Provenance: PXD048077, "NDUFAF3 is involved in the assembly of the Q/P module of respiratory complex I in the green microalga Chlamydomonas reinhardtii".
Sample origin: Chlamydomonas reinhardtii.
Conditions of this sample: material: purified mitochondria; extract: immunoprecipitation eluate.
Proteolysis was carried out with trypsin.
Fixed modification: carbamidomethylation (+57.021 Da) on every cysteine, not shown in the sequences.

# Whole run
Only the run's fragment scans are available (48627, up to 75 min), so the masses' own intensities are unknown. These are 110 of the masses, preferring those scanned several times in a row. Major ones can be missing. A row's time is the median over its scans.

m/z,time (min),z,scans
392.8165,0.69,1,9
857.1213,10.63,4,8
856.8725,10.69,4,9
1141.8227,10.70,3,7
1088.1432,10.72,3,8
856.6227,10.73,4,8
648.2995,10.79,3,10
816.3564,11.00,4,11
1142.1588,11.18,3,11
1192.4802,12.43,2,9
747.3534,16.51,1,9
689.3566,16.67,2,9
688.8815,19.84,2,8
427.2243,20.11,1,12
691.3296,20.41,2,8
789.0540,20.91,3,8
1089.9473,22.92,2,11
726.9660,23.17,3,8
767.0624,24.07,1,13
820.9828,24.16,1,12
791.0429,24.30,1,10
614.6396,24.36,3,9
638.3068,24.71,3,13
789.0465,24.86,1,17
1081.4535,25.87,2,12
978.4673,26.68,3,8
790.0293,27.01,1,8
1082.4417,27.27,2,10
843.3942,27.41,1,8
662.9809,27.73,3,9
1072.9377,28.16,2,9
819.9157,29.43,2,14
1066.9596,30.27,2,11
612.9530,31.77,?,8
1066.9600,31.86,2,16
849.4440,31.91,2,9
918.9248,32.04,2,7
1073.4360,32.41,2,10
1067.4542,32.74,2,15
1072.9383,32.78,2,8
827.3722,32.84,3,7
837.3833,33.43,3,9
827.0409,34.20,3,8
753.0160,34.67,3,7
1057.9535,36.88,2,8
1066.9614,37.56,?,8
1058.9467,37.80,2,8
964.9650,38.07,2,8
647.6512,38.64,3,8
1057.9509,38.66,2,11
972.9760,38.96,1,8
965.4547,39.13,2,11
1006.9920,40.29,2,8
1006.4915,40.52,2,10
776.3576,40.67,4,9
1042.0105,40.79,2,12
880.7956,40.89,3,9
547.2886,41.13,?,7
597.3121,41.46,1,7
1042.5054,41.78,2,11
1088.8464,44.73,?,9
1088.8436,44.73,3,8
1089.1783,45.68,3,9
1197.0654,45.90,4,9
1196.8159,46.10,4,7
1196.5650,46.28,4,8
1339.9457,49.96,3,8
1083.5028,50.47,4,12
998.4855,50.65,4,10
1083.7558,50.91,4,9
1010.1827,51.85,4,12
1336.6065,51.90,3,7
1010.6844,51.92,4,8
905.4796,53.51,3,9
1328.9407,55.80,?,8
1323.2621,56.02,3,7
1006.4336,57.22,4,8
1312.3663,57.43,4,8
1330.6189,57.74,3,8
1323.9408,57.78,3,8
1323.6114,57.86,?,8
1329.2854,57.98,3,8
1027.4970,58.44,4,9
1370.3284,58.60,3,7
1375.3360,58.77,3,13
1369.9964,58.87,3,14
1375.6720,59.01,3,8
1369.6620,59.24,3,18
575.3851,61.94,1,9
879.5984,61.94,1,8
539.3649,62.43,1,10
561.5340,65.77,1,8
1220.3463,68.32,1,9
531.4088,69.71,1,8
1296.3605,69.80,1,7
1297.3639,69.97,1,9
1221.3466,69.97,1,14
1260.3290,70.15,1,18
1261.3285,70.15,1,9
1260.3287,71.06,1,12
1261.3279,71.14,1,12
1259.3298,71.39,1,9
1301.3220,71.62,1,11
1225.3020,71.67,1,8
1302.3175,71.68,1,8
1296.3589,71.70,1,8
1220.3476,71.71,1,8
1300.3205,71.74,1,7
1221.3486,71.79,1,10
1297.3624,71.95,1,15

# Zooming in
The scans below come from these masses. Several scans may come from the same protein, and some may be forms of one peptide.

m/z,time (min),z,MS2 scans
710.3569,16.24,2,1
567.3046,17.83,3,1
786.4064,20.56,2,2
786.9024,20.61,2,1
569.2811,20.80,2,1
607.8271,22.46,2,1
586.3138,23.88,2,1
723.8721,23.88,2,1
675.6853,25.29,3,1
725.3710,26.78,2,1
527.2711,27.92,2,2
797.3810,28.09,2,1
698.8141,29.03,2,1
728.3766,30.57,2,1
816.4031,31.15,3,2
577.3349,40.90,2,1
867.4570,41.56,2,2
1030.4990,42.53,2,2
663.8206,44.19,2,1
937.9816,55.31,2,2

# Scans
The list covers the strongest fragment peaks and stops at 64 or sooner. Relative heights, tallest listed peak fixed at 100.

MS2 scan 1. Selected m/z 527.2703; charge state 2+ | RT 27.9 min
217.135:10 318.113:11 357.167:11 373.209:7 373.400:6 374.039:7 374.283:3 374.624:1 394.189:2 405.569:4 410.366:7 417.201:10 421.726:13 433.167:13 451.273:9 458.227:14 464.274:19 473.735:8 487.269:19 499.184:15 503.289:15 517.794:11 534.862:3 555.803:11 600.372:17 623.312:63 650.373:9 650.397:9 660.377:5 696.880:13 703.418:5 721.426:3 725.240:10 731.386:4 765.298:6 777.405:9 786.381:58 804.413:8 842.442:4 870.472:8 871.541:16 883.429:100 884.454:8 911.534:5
Suggested sequence: AVPYGDYLR (fairly confident)
Marked peaks:
* 883.429 = y7+
* 623.312 = y5+
* 786.381 = y6+
* 499.184 = YGDY internal
* 451.273 = y3+

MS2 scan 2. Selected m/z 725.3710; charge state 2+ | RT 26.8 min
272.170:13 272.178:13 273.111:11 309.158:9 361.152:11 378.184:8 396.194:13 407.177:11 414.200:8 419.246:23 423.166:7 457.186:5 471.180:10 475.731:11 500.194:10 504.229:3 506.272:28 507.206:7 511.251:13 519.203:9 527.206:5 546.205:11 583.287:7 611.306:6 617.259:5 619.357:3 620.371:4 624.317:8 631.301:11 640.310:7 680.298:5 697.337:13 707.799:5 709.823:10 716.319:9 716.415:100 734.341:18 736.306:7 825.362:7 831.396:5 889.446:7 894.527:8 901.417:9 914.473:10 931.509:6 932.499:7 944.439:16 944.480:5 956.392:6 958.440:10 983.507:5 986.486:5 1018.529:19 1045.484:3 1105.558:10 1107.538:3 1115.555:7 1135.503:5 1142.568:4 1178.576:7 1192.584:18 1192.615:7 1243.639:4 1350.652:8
Suggested sequence: VASSSSSQPLSFPR (confident)
Marked peaks:
* 716.415 = y6+
* 506.272 = y4+
* 419.246 = y3+
* 1018.529 = y9+
* 734.341 = b8+
* 1192.584 = y11+
* 272.170 = y2+
* 631.301 = y12-H2O++
* 1105.558 = y10+
* 914.473 = y8-NH3+
* 716.319 = b8-H2O+
* 414.200 = b5-H2O+
* 1350.652 = y13+
* 1178.576 = b12+
* 640.310 = y12++
* 931.509 = y8+
* 944.480 = b10+
* 831.396 = b9+
* 619.357 = y5+

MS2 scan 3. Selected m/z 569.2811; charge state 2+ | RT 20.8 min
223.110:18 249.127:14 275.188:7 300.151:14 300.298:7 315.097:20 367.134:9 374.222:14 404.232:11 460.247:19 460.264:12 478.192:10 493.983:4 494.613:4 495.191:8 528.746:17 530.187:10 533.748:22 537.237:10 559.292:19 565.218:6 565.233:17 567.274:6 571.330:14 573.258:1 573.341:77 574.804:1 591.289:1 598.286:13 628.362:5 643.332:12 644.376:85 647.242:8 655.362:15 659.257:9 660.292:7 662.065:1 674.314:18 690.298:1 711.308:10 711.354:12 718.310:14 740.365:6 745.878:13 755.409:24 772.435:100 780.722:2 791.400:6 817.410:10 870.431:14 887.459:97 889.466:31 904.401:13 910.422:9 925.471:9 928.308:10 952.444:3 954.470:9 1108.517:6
Suggested sequence: SYDQALGEVR (confident)
Marked peaks:
* 772.435 = y7+
* 887.459 = y8+
* 644.376 = y6+
* 573.341 = y5+
* 755.409 = y7-NH3+
* 460.247 = y4+
* 223.110 = a2+
* 718.310 = b7-NH3+
* 870.431 = y8-NH3+
* 478.192 = YDQA internal
* 660.292 = b6-H2O+
* 565.218 = b5+

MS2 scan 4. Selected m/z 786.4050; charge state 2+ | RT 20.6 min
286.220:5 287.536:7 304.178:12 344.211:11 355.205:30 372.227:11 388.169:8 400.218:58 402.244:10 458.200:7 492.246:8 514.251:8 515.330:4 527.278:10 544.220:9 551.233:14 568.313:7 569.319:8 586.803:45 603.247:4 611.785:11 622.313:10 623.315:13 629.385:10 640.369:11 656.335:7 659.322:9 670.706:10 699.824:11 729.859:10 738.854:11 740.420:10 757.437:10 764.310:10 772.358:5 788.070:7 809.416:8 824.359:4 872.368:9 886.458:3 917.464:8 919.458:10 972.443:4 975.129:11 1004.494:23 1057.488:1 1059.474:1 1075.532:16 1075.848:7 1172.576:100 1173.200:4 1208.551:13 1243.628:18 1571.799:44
Suggested sequence: LSGAAPASCQNLVAGR (confident)
Marked peaks:
* 1172.576 = y11+
* 400.218 = b5+
* 586.803 = y11++
* 1571.799 = prec+
* 1004.494 = y9+
* 1243.628 = y12+
* 1075.532 = y10+
* 372.227 = a5+
* 629.385 = y6+
* 622.313 = y12++
* 757.437 = y7+
* 402.244 = y4+
* 729.859 = y15++
* 544.220 = PASCQ internal
* 917.464 = y8+
* 568.313 = b7+
* 515.330 = y5+
* 1057.488 = b11+

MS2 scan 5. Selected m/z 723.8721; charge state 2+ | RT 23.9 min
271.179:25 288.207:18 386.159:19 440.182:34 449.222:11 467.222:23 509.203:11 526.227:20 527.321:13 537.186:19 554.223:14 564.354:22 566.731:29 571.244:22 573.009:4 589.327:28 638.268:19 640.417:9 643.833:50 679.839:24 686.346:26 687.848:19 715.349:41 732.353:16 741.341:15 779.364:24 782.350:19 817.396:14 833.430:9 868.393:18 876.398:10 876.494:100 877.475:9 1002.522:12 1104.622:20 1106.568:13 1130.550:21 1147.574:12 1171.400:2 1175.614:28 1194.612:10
Suggested sequence: AAEANNPNTYIIR (fairly confident)
Marked peaks:
* 876.494 = y7+
* 643.833 = y11-H2O++
* 715.349 = prec-NH3++
* 440.182 = b5-NH3+
* 1175.614 = y10+
* 271.179 = y2-NH3+
* 679.839 = y12-NH3++
* 564.354 = y4+
* 571.244 = b6+
* 782.350 = b8+
* 288.207 = y2+
* 554.223 = b6-NH3+

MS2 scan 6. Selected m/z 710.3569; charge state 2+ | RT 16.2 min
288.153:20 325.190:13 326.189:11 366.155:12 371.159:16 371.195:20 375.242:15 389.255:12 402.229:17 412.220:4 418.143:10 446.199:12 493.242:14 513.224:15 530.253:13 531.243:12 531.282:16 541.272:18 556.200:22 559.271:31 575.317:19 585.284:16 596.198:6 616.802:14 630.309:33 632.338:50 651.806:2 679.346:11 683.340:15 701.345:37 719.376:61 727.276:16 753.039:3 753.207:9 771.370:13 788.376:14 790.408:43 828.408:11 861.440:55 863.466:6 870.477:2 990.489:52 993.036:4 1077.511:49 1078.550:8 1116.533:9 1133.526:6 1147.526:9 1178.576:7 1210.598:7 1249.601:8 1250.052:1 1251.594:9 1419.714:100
Suggested sequence: VAATSEAASGADTLR (confident)
Marked peaks:
* 1419.714 = prec+
* 719.376 = y7+
* 861.440 = y9+
* 990.489 = y10+
* 632.338 = y6+
* 1077.511 = y11+
* 790.408 = y8+
* 701.345 = b8+
* 630.309 = b7+
* 559.271 = b6+
* 575.317 = y5+
* 541.272 = b6-H2O+
* 531.282 = a6+
* 683.340 = b8-H2O+
* 788.376 = b9+
* 616.802 = y13-NH3++
* 325.190 = b4-H2O+
* 530.253 = y11-H2O++
* 389.255 = y3+
* 1249.601 = y13+
* 1178.576 = y12+
* 412.220 = b5-H2O+
* 651.806 = y14-H2O++

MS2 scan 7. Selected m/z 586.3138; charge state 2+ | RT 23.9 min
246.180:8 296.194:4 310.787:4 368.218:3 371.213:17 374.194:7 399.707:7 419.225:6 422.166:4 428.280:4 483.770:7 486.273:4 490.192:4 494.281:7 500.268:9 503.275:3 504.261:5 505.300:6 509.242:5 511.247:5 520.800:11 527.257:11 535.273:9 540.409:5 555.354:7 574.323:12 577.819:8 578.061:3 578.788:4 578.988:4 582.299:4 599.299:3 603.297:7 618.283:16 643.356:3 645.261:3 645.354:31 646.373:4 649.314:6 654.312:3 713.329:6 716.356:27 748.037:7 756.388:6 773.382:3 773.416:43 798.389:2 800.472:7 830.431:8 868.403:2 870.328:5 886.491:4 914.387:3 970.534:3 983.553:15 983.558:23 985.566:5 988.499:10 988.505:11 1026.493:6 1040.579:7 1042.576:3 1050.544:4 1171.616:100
Suggested sequence: MGPIQAAEQVK (confident)
Marked peaks:
* 1171.616 = prec+
* 773.416 = y7+
* 645.354 = y6+
* 983.553 = y9+
* 574.323 = y5+
* 520.800 = y10++
* 527.257 = b5+
* 246.180 = y2+
* 483.770 = y9-NH3++
* 1040.579 = y10+
* 756.388 = y7-NH3+
* 886.491 = y8+
* 503.275 = y4+
* 798.389 = b8+

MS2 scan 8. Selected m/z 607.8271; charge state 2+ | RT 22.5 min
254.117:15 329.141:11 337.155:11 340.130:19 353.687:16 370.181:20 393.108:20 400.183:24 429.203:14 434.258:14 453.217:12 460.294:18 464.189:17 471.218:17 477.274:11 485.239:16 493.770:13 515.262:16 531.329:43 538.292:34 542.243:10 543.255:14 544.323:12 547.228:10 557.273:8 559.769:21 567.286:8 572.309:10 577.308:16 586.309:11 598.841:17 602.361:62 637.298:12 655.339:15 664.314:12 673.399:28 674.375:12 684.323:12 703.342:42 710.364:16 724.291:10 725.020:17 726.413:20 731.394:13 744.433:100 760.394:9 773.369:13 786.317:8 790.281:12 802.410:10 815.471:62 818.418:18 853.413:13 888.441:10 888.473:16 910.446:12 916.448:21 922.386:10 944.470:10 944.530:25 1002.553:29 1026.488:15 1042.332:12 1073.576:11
Suggested sequence: AAAGEAAAAALTAR (confident)
Marked peaks:
* 744.433 = y8+
* 602.361 = y6+
* 815.471 = y9+
* 531.329 = y5+
* 673.399 = y7+
* 944.530 = y10+
* 400.183 = b5+
* 726.413 = y8-H2O+
* 460.294 = y4+
* 471.218 = b6+
* 684.323 = b9+
* 453.217 = b6-H2O+
* 572.309 = y13++

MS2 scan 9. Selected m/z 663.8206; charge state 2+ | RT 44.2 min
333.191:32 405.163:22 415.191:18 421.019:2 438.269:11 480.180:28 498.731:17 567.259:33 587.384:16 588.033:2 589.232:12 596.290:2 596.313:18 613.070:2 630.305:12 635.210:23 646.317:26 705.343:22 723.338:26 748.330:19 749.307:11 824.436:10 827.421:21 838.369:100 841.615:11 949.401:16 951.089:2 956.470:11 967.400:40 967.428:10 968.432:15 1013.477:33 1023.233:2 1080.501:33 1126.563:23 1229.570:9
Suggested sequence: VFLEDAGFDWK (confident)
Marked peaks:
* 838.369 = y7+
* 1080.501 = y9+
* 333.191 = y2+
* 723.338 = y6+
* 705.343 = y6-H2O+
* 949.401 = y8-H2O+
* 967.428 = y8+

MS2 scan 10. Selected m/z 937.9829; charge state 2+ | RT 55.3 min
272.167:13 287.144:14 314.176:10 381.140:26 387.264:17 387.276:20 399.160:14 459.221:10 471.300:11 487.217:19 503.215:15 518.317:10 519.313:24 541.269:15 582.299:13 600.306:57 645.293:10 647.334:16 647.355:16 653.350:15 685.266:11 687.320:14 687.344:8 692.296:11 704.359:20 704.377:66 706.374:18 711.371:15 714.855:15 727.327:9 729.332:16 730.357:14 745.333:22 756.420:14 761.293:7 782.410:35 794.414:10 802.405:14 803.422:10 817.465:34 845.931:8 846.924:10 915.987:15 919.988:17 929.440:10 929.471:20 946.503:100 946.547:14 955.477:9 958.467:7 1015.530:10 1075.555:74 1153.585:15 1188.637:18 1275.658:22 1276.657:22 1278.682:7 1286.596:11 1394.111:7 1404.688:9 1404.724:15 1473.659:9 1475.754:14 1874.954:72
Suggested sequence: AISQAESLEELGEMLVR (confident)
Marked peaks:
* 946.503 = y8+
* 1075.555 = y9+
* 1874.954 = prec+
* 704.377 = y6+
* 600.306 = b6+
* 782.410 = b8-H2O+
* 817.465 = y7+
* 1276.657 = y11+ isotope
* 1275.658 = y11+
* 387.276 = y3+
* 929.471 = b9+
* 1188.637 = y10+
* 647.355 = y5+
* 1153.585 = b11-H2O+
* 802.405 = y14++
* 1475.754 = y13+
* 687.320 = b7+
* 582.299 = b6-H2O+
* 272.167 = b3+
* 518.317 = y4+
* 1404.688 = y12+
* 687.344 = y6-NH3+
* 845.931 = y15++

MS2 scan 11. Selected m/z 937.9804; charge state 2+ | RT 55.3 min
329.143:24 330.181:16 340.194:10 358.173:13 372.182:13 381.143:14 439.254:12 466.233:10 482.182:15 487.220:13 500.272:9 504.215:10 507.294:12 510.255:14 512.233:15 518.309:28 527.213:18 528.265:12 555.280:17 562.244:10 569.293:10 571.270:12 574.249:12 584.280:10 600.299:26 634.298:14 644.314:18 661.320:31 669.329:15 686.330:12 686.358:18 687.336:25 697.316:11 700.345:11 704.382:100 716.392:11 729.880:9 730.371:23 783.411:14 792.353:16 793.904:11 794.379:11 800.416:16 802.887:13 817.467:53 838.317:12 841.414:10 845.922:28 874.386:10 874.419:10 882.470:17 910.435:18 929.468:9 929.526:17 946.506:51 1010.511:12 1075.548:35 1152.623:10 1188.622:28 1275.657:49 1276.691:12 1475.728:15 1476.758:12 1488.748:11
The same precursor as scan 10 and at about the same time. The peaks in common include that scan's y6+, y7+, y8+, y9+, y10+, y11+, y13+ and y15++.
Suggested sequence: AISQAESLEELGEMLVR (confident)
Marked peaks:
* 704.382 = y6+
* 817.467 = y7+
* 946.506 = y8+
* 1275.657 = y11+
* 1075.548 = y9+
* 518.309 = y4+
* 845.922 = y15++
* 1188.622 = y10+
* 600.299 = b6+
* 687.336 = b7+
* 686.358 = y6-H2O+
* 800.416 = b8+
* 669.329 = b7-H2O+
* 1475.728 = y13+
* 793.904 = y14-NH3++
* 929.468 = b9+

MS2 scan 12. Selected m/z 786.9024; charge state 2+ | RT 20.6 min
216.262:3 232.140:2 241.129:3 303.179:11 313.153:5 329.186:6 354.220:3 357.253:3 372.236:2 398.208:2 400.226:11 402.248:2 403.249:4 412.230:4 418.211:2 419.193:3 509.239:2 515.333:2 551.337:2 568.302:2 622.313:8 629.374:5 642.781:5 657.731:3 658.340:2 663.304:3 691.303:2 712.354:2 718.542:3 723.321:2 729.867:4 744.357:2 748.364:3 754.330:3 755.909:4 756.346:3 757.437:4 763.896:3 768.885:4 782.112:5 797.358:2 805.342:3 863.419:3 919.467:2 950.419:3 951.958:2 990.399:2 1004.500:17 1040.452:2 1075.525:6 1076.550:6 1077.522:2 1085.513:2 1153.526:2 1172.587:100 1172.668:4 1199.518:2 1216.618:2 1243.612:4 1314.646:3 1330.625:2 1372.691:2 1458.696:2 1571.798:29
Suggested sequence: LSGAAPASCQNLVAGR isolated at M+1 (confident)
Marked peaks:
* 1172.587 = y11+
* 1571.798 = prec+
* 1004.500 = y9+
* 400.226 = b5+
* 303.179 = y3+
* 622.313 = y12++
* 329.186 = b4+
* 1075.525 = y10+
* 629.374 = y6+
* 1243.612 = y12+
* 729.867 = y15++
* 757.437 = y7+
* 1314.646 = y13+
* 1458.696 = y15+
* 232.140 = y2+
* 515.333 = y5+
* 568.302 = b7+
* 797.358 = b9-H2O+
* 1040.452 = b11-NH3+
* 1153.526 = b12-NH3+
* 402.248 = y4+

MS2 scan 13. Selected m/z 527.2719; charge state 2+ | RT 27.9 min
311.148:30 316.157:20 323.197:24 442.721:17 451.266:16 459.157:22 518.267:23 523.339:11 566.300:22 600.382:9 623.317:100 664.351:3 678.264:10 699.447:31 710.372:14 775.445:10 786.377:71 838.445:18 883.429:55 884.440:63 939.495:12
Same precursor as scan 1 and at about the same time. Shared peaks include that scan's y3+, y5+, y6+ and y7+.
Suggested sequence: AVPYGDYLR (confident)
Marked peaks:
* 623.317 = y5+
* 786.377 = y6+
* 883.429 = y7+
* 518.267 = prec-H2O++
* 451.266 = y3+

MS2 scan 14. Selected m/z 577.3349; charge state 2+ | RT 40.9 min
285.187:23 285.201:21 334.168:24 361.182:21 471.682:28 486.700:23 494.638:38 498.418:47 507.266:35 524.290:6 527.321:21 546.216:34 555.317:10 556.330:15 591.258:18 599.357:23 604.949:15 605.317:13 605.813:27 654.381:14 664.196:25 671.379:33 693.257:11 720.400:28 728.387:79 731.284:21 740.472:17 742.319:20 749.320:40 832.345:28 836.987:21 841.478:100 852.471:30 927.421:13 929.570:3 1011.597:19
Suggested sequence: AAGIIEVLDPR (confident)
Marked peaks:
* 841.478 = y7+
* 728.387 = y6+
* 599.357 = y5+
* 527.321 = a6+
* 1011.597 = y9+
* 654.381 = b7+
* 555.317 = b6+

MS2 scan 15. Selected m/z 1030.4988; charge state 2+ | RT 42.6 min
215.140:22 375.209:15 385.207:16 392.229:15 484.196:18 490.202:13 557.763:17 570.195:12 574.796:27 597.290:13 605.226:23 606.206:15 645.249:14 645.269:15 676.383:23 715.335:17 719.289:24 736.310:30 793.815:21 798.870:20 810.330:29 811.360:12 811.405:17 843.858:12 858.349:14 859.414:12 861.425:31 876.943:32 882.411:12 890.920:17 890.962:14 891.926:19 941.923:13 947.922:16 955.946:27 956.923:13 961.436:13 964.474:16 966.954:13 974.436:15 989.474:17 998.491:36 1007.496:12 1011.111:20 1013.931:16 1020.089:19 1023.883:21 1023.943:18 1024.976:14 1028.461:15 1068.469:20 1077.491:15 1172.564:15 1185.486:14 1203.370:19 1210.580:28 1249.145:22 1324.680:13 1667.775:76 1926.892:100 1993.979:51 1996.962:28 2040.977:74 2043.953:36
Suggested sequence: unassigned

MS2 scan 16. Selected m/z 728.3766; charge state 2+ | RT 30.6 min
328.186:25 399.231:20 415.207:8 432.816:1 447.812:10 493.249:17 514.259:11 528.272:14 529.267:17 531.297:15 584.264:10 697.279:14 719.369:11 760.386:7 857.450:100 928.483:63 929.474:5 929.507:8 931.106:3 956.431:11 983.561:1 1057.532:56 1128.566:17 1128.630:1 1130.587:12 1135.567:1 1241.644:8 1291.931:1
Suggested sequence: [Acetyl]-ATLAEAPTQGEGLR (confident)
Marked peaks:
* 857.450 = y8+
* 928.483 = y9+
* 1057.532 = y10+
* 328.186 = b3+
* 399.231 = b4+
* 529.267 = y10++
* 1128.566 = y11+
* 531.297 = y5+
* 528.272 = b5+
* 719.369 = prec-H2O++
* 514.259 = y5-NH3+
* 1241.644 = y12+
* 760.386 = y7+

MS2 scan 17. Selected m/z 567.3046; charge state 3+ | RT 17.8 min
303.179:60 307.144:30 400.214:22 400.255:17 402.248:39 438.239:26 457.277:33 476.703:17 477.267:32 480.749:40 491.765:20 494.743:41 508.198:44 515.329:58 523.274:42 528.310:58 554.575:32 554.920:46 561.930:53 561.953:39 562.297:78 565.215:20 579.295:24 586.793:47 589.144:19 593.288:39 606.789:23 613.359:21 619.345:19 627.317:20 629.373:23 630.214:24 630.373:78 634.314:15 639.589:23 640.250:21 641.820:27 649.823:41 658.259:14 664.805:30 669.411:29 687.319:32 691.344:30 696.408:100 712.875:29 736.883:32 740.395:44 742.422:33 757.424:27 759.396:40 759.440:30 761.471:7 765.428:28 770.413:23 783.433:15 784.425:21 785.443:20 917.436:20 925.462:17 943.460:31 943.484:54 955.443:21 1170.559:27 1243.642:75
Compared with scan 4, this peptide measures about 128.10 Da heavier. The peaks in common include that scan's y4+, y5+, y6+, y7+, y11++ and y12+. Shifted by that mass: scan 4's b5+ to 528.310 (b6+ here), b7+ to 696.408 (b8+ here).
Suggested sequence: KLSGAAPASCQNLVAGR (confident)
Marked peaks:
* 696.408 = b8+
* 1243.642 = y12+
* 303.179 = y3+
* 528.310 = b6+
* 515.329 = y5+
* 586.793 = y11++
* 740.395 = y7-NH3+
* 649.823 = b13++
* 402.248 = y4+
* 593.288 = b12++
* 457.277 = b5+
* 943.460 = b10+
* 765.428 = b9-H2O+
* 757.424 = y7+
* 629.373 = y6+
* 925.462 = b10-H2O+
* 783.433 = b9+
* 658.259 = PASCQN internal

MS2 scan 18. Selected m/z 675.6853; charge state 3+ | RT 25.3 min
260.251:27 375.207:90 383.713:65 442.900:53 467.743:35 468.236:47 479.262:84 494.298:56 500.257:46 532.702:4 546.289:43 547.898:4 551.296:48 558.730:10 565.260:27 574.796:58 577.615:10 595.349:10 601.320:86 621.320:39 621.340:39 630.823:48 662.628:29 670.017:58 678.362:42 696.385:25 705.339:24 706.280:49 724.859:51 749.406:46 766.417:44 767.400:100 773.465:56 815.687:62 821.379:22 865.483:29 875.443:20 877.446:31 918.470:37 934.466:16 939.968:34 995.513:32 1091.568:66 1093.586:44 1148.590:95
Suggested sequence: VHELAAQQGPEVASNYALK (confident)
Marked peaks:
* 1148.590 = y11+
* 375.207 = b7++
* 479.262 = b4+
* 1091.568 = y10+
* 383.713 = y7++
* 670.017 = prec-NH3+++
* 574.796 = y11++
* 494.298 = y4+
* 749.406 = b7+
* 766.417 = y7+
* 546.289 = y10++
* 621.320 = b12-H2O++
* 621.340 = b6+
* 467.743 = b9++
* 939.968 = b18++
* 877.446 = b8+
* 865.483 = y8+
* 934.466 = b9+

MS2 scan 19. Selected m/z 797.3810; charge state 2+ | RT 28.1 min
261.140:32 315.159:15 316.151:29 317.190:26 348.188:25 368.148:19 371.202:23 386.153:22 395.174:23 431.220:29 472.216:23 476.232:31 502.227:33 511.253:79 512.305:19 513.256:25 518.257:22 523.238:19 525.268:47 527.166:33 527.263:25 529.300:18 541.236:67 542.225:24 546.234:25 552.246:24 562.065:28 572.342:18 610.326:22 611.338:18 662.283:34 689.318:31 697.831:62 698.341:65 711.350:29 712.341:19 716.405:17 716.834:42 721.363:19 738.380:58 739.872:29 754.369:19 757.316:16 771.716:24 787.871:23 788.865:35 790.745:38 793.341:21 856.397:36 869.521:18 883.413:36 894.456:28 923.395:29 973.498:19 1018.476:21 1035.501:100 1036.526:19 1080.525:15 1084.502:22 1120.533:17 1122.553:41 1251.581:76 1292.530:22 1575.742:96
Suggested sequence: WGVESPEAQVYGGSK (confident)
Marked peaks:
* 1035.501 = y10+
* 511.253 = y5+
* 1251.581 = y12+
* 541.236 = b5-H2O+
* 738.380 = y7+
* 525.268 = PEAQV internal
* 1122.553 = y11+
* 856.397 = b8+
* 788.865 = prec-NH3++
* 316.151 = VES internal
* 348.188 = y4+
* 472.216 = b4+
* 610.326 = y6+
* 518.257 = y10++
* 1018.476 = y10-NH3+
* 721.363 = y7-NH3+

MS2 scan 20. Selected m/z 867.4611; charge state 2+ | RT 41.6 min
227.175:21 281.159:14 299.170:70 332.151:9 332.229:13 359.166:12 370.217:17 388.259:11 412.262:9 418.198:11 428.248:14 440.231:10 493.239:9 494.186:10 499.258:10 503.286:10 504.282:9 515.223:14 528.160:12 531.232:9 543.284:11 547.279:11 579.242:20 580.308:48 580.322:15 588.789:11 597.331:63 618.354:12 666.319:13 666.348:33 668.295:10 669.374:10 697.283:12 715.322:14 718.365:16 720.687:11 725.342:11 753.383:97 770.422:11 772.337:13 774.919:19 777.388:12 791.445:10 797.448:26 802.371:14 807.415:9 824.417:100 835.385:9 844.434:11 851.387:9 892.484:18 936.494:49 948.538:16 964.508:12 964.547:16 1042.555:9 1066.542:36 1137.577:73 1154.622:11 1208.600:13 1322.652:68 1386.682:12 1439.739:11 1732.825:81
Suggested sequence: NAIINAAELASYDQIK (confident)
Marked peaks:
* 824.417 = y7+
* 753.383 = y6+
* 1137.577 = y10+
* 299.170 = b3+
* 1322.652 = y12+
* 597.331 = b6+
* 580.308 = b6-NH3+
* 1066.542 = y9+
* 666.348 = y5+
* 227.175 = II internal
* 774.919 = y14++
* 892.484 = b9-H2O+
* 718.365 = y13++
* 281.159 = b3-H2O+
* 1208.600 = y11+
* 964.508 = b10-NH3+
* 388.259 = y3+
* 494.186 = SYDQ internal
* 503.286 = y4+
* 412.262 = b4+

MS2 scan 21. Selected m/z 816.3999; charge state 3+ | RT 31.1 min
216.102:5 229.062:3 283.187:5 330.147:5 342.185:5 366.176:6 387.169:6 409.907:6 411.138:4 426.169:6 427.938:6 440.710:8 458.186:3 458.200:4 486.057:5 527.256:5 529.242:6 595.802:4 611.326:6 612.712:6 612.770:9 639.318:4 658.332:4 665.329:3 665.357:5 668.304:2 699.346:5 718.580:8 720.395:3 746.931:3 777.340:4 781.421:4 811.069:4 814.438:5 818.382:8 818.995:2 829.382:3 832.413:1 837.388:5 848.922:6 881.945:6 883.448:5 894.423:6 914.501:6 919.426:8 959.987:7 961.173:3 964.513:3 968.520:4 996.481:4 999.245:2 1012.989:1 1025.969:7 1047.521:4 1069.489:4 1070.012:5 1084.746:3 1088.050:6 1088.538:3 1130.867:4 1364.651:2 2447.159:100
Suggested sequence: AGGSGGAAGVSGADATSSSPDRLVPFR (fairly confident)
Marked peaks:
* 959.987 = y19++
* 881.945 = y17++
* 529.242 = b8+
* 387.169 = b6+
* 1088.050 = y23++
* 330.147 = b5+
* 458.200 = b7+
* 829.382 = b12+

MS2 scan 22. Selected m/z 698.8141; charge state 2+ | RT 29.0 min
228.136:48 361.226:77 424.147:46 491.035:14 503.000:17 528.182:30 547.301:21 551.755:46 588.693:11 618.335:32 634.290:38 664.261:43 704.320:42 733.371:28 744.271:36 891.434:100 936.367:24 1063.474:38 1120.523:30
Suggested sequence: EFGGDGTDAWSVR (confident)
Marked peaks:
* 891.434 = y8+
* 361.226 = y3+
* 551.755 = y11-H2O++
* 664.261 = b7+
* 1063.474 = y10+
* 634.290 = y12++
* 618.335 = y5+
* 1120.523 = y11+
* 733.371 = y6+
* 547.301 = y4+

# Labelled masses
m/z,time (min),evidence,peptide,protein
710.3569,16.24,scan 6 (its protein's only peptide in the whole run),VAATSEAASGADTLR,AAA+ ATPase domain-containing protein (A0A2K3DLF7) (rests on one peptide)
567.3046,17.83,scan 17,KLSGAAPASCQNLVAGR,Aldehyde dehydrogenase domain-containing protein (A8J5Z8)
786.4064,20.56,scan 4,LSGAAPASCQNLVAGR,Aldehyde dehydrogenase domain-containing protein (A8J5Z8)
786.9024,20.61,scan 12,LSGAAPASCQNLVAGR isolated at M+1,Aldehyde dehydrogenase domain-containing protein (A8J5Z8)
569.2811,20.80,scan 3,SYDQALGEVR,Aldehyde dehydrogenase domain-containing protein (A8J5Z8)
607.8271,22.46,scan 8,AAAGEAAAAALTAR,Fe/B12 periplasmic-binding domain-containing protein (A0A2K3DP07)
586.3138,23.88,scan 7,MGPIQAAEQVK,J domain-containing protein (A0A2K3CU73)
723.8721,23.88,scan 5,AAEANNPNTYIIR,IFT172
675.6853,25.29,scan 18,VHELAAQQGPEVASNYALK,IFT172
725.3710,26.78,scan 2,VASSSSSQPLSFPR,Uncharacterized protein (A8J1X0)
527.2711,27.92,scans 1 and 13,AVPYGDYLR,J domain-containing protein (A0A2K3CU73)
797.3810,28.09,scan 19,WGVESPEAQVYGGSK,J domain-containing protein (A0A2K3CU73)
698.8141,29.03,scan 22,EFGGDGTDAWSVR,IFT172
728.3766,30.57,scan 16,[Acetyl]-ATLAEAPTQGEGLR,Fe/B12 periplasmic-binding domain-containing protein (A0A2K3DP07)
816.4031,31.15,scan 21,AGGSGGAAGVSGADATSSSPDRLVPFR,J domain-containing protein (A0A2K3CU73)
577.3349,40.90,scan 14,AAGIIEVLDPR,IFT172
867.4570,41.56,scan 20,NAIINAAELASYDQIK,Uncharacterized protein (A8J1X0)
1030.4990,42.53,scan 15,no label,-
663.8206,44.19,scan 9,VFLEDAGFDWK,Aldehyde dehydrogenase domain-containing protein (A8J5Z8)
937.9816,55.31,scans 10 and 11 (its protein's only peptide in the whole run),AISQAESLEELGEMLVR,Uncharacterized protein (A0A2K3DTE5) (rests on one peptide)

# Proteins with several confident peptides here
- Scans 1, 7, 13, 19 and 21: 4 peptides of J domain-containing protein (CHLRE_16g690400v5, A0A2K3CU73). These scans cover residues 200-214, 233-241 and 244-281 of its 586 residues.
- Scans 2 and 20: 2 peptides of Uncharacterized protein (CHLRE_06g278750v5, A8J1X0). These scans cover residues 2-15 and 181-196 of its 298 residues.
- Scans 3, 4, 9, 12 and 17: 4 peptides of Aldehyde dehydrogenase domain-containing protein (CHLRE_12g520350v5, A8J5Z8). These scans cover residues 38-54, 143-152 and 292-302 of its 548 residues.
- Scans 5, 14, 18 and 22: 4 peptides of Intraflagellar transport protein 172 (IFT172, Q5DM57). These scans cover residues 57-69, 677-689, 903-913 and 1442-1460 of its 1755 residues.
- Scans 8 and 16: 2 peptides of Fe/B12 periplasmic-binding domain-containing protein (CHLRE_06g278168v5, A0A2K3DP07). These scans cover residues 2-15 and 151-164 of its 324 residues.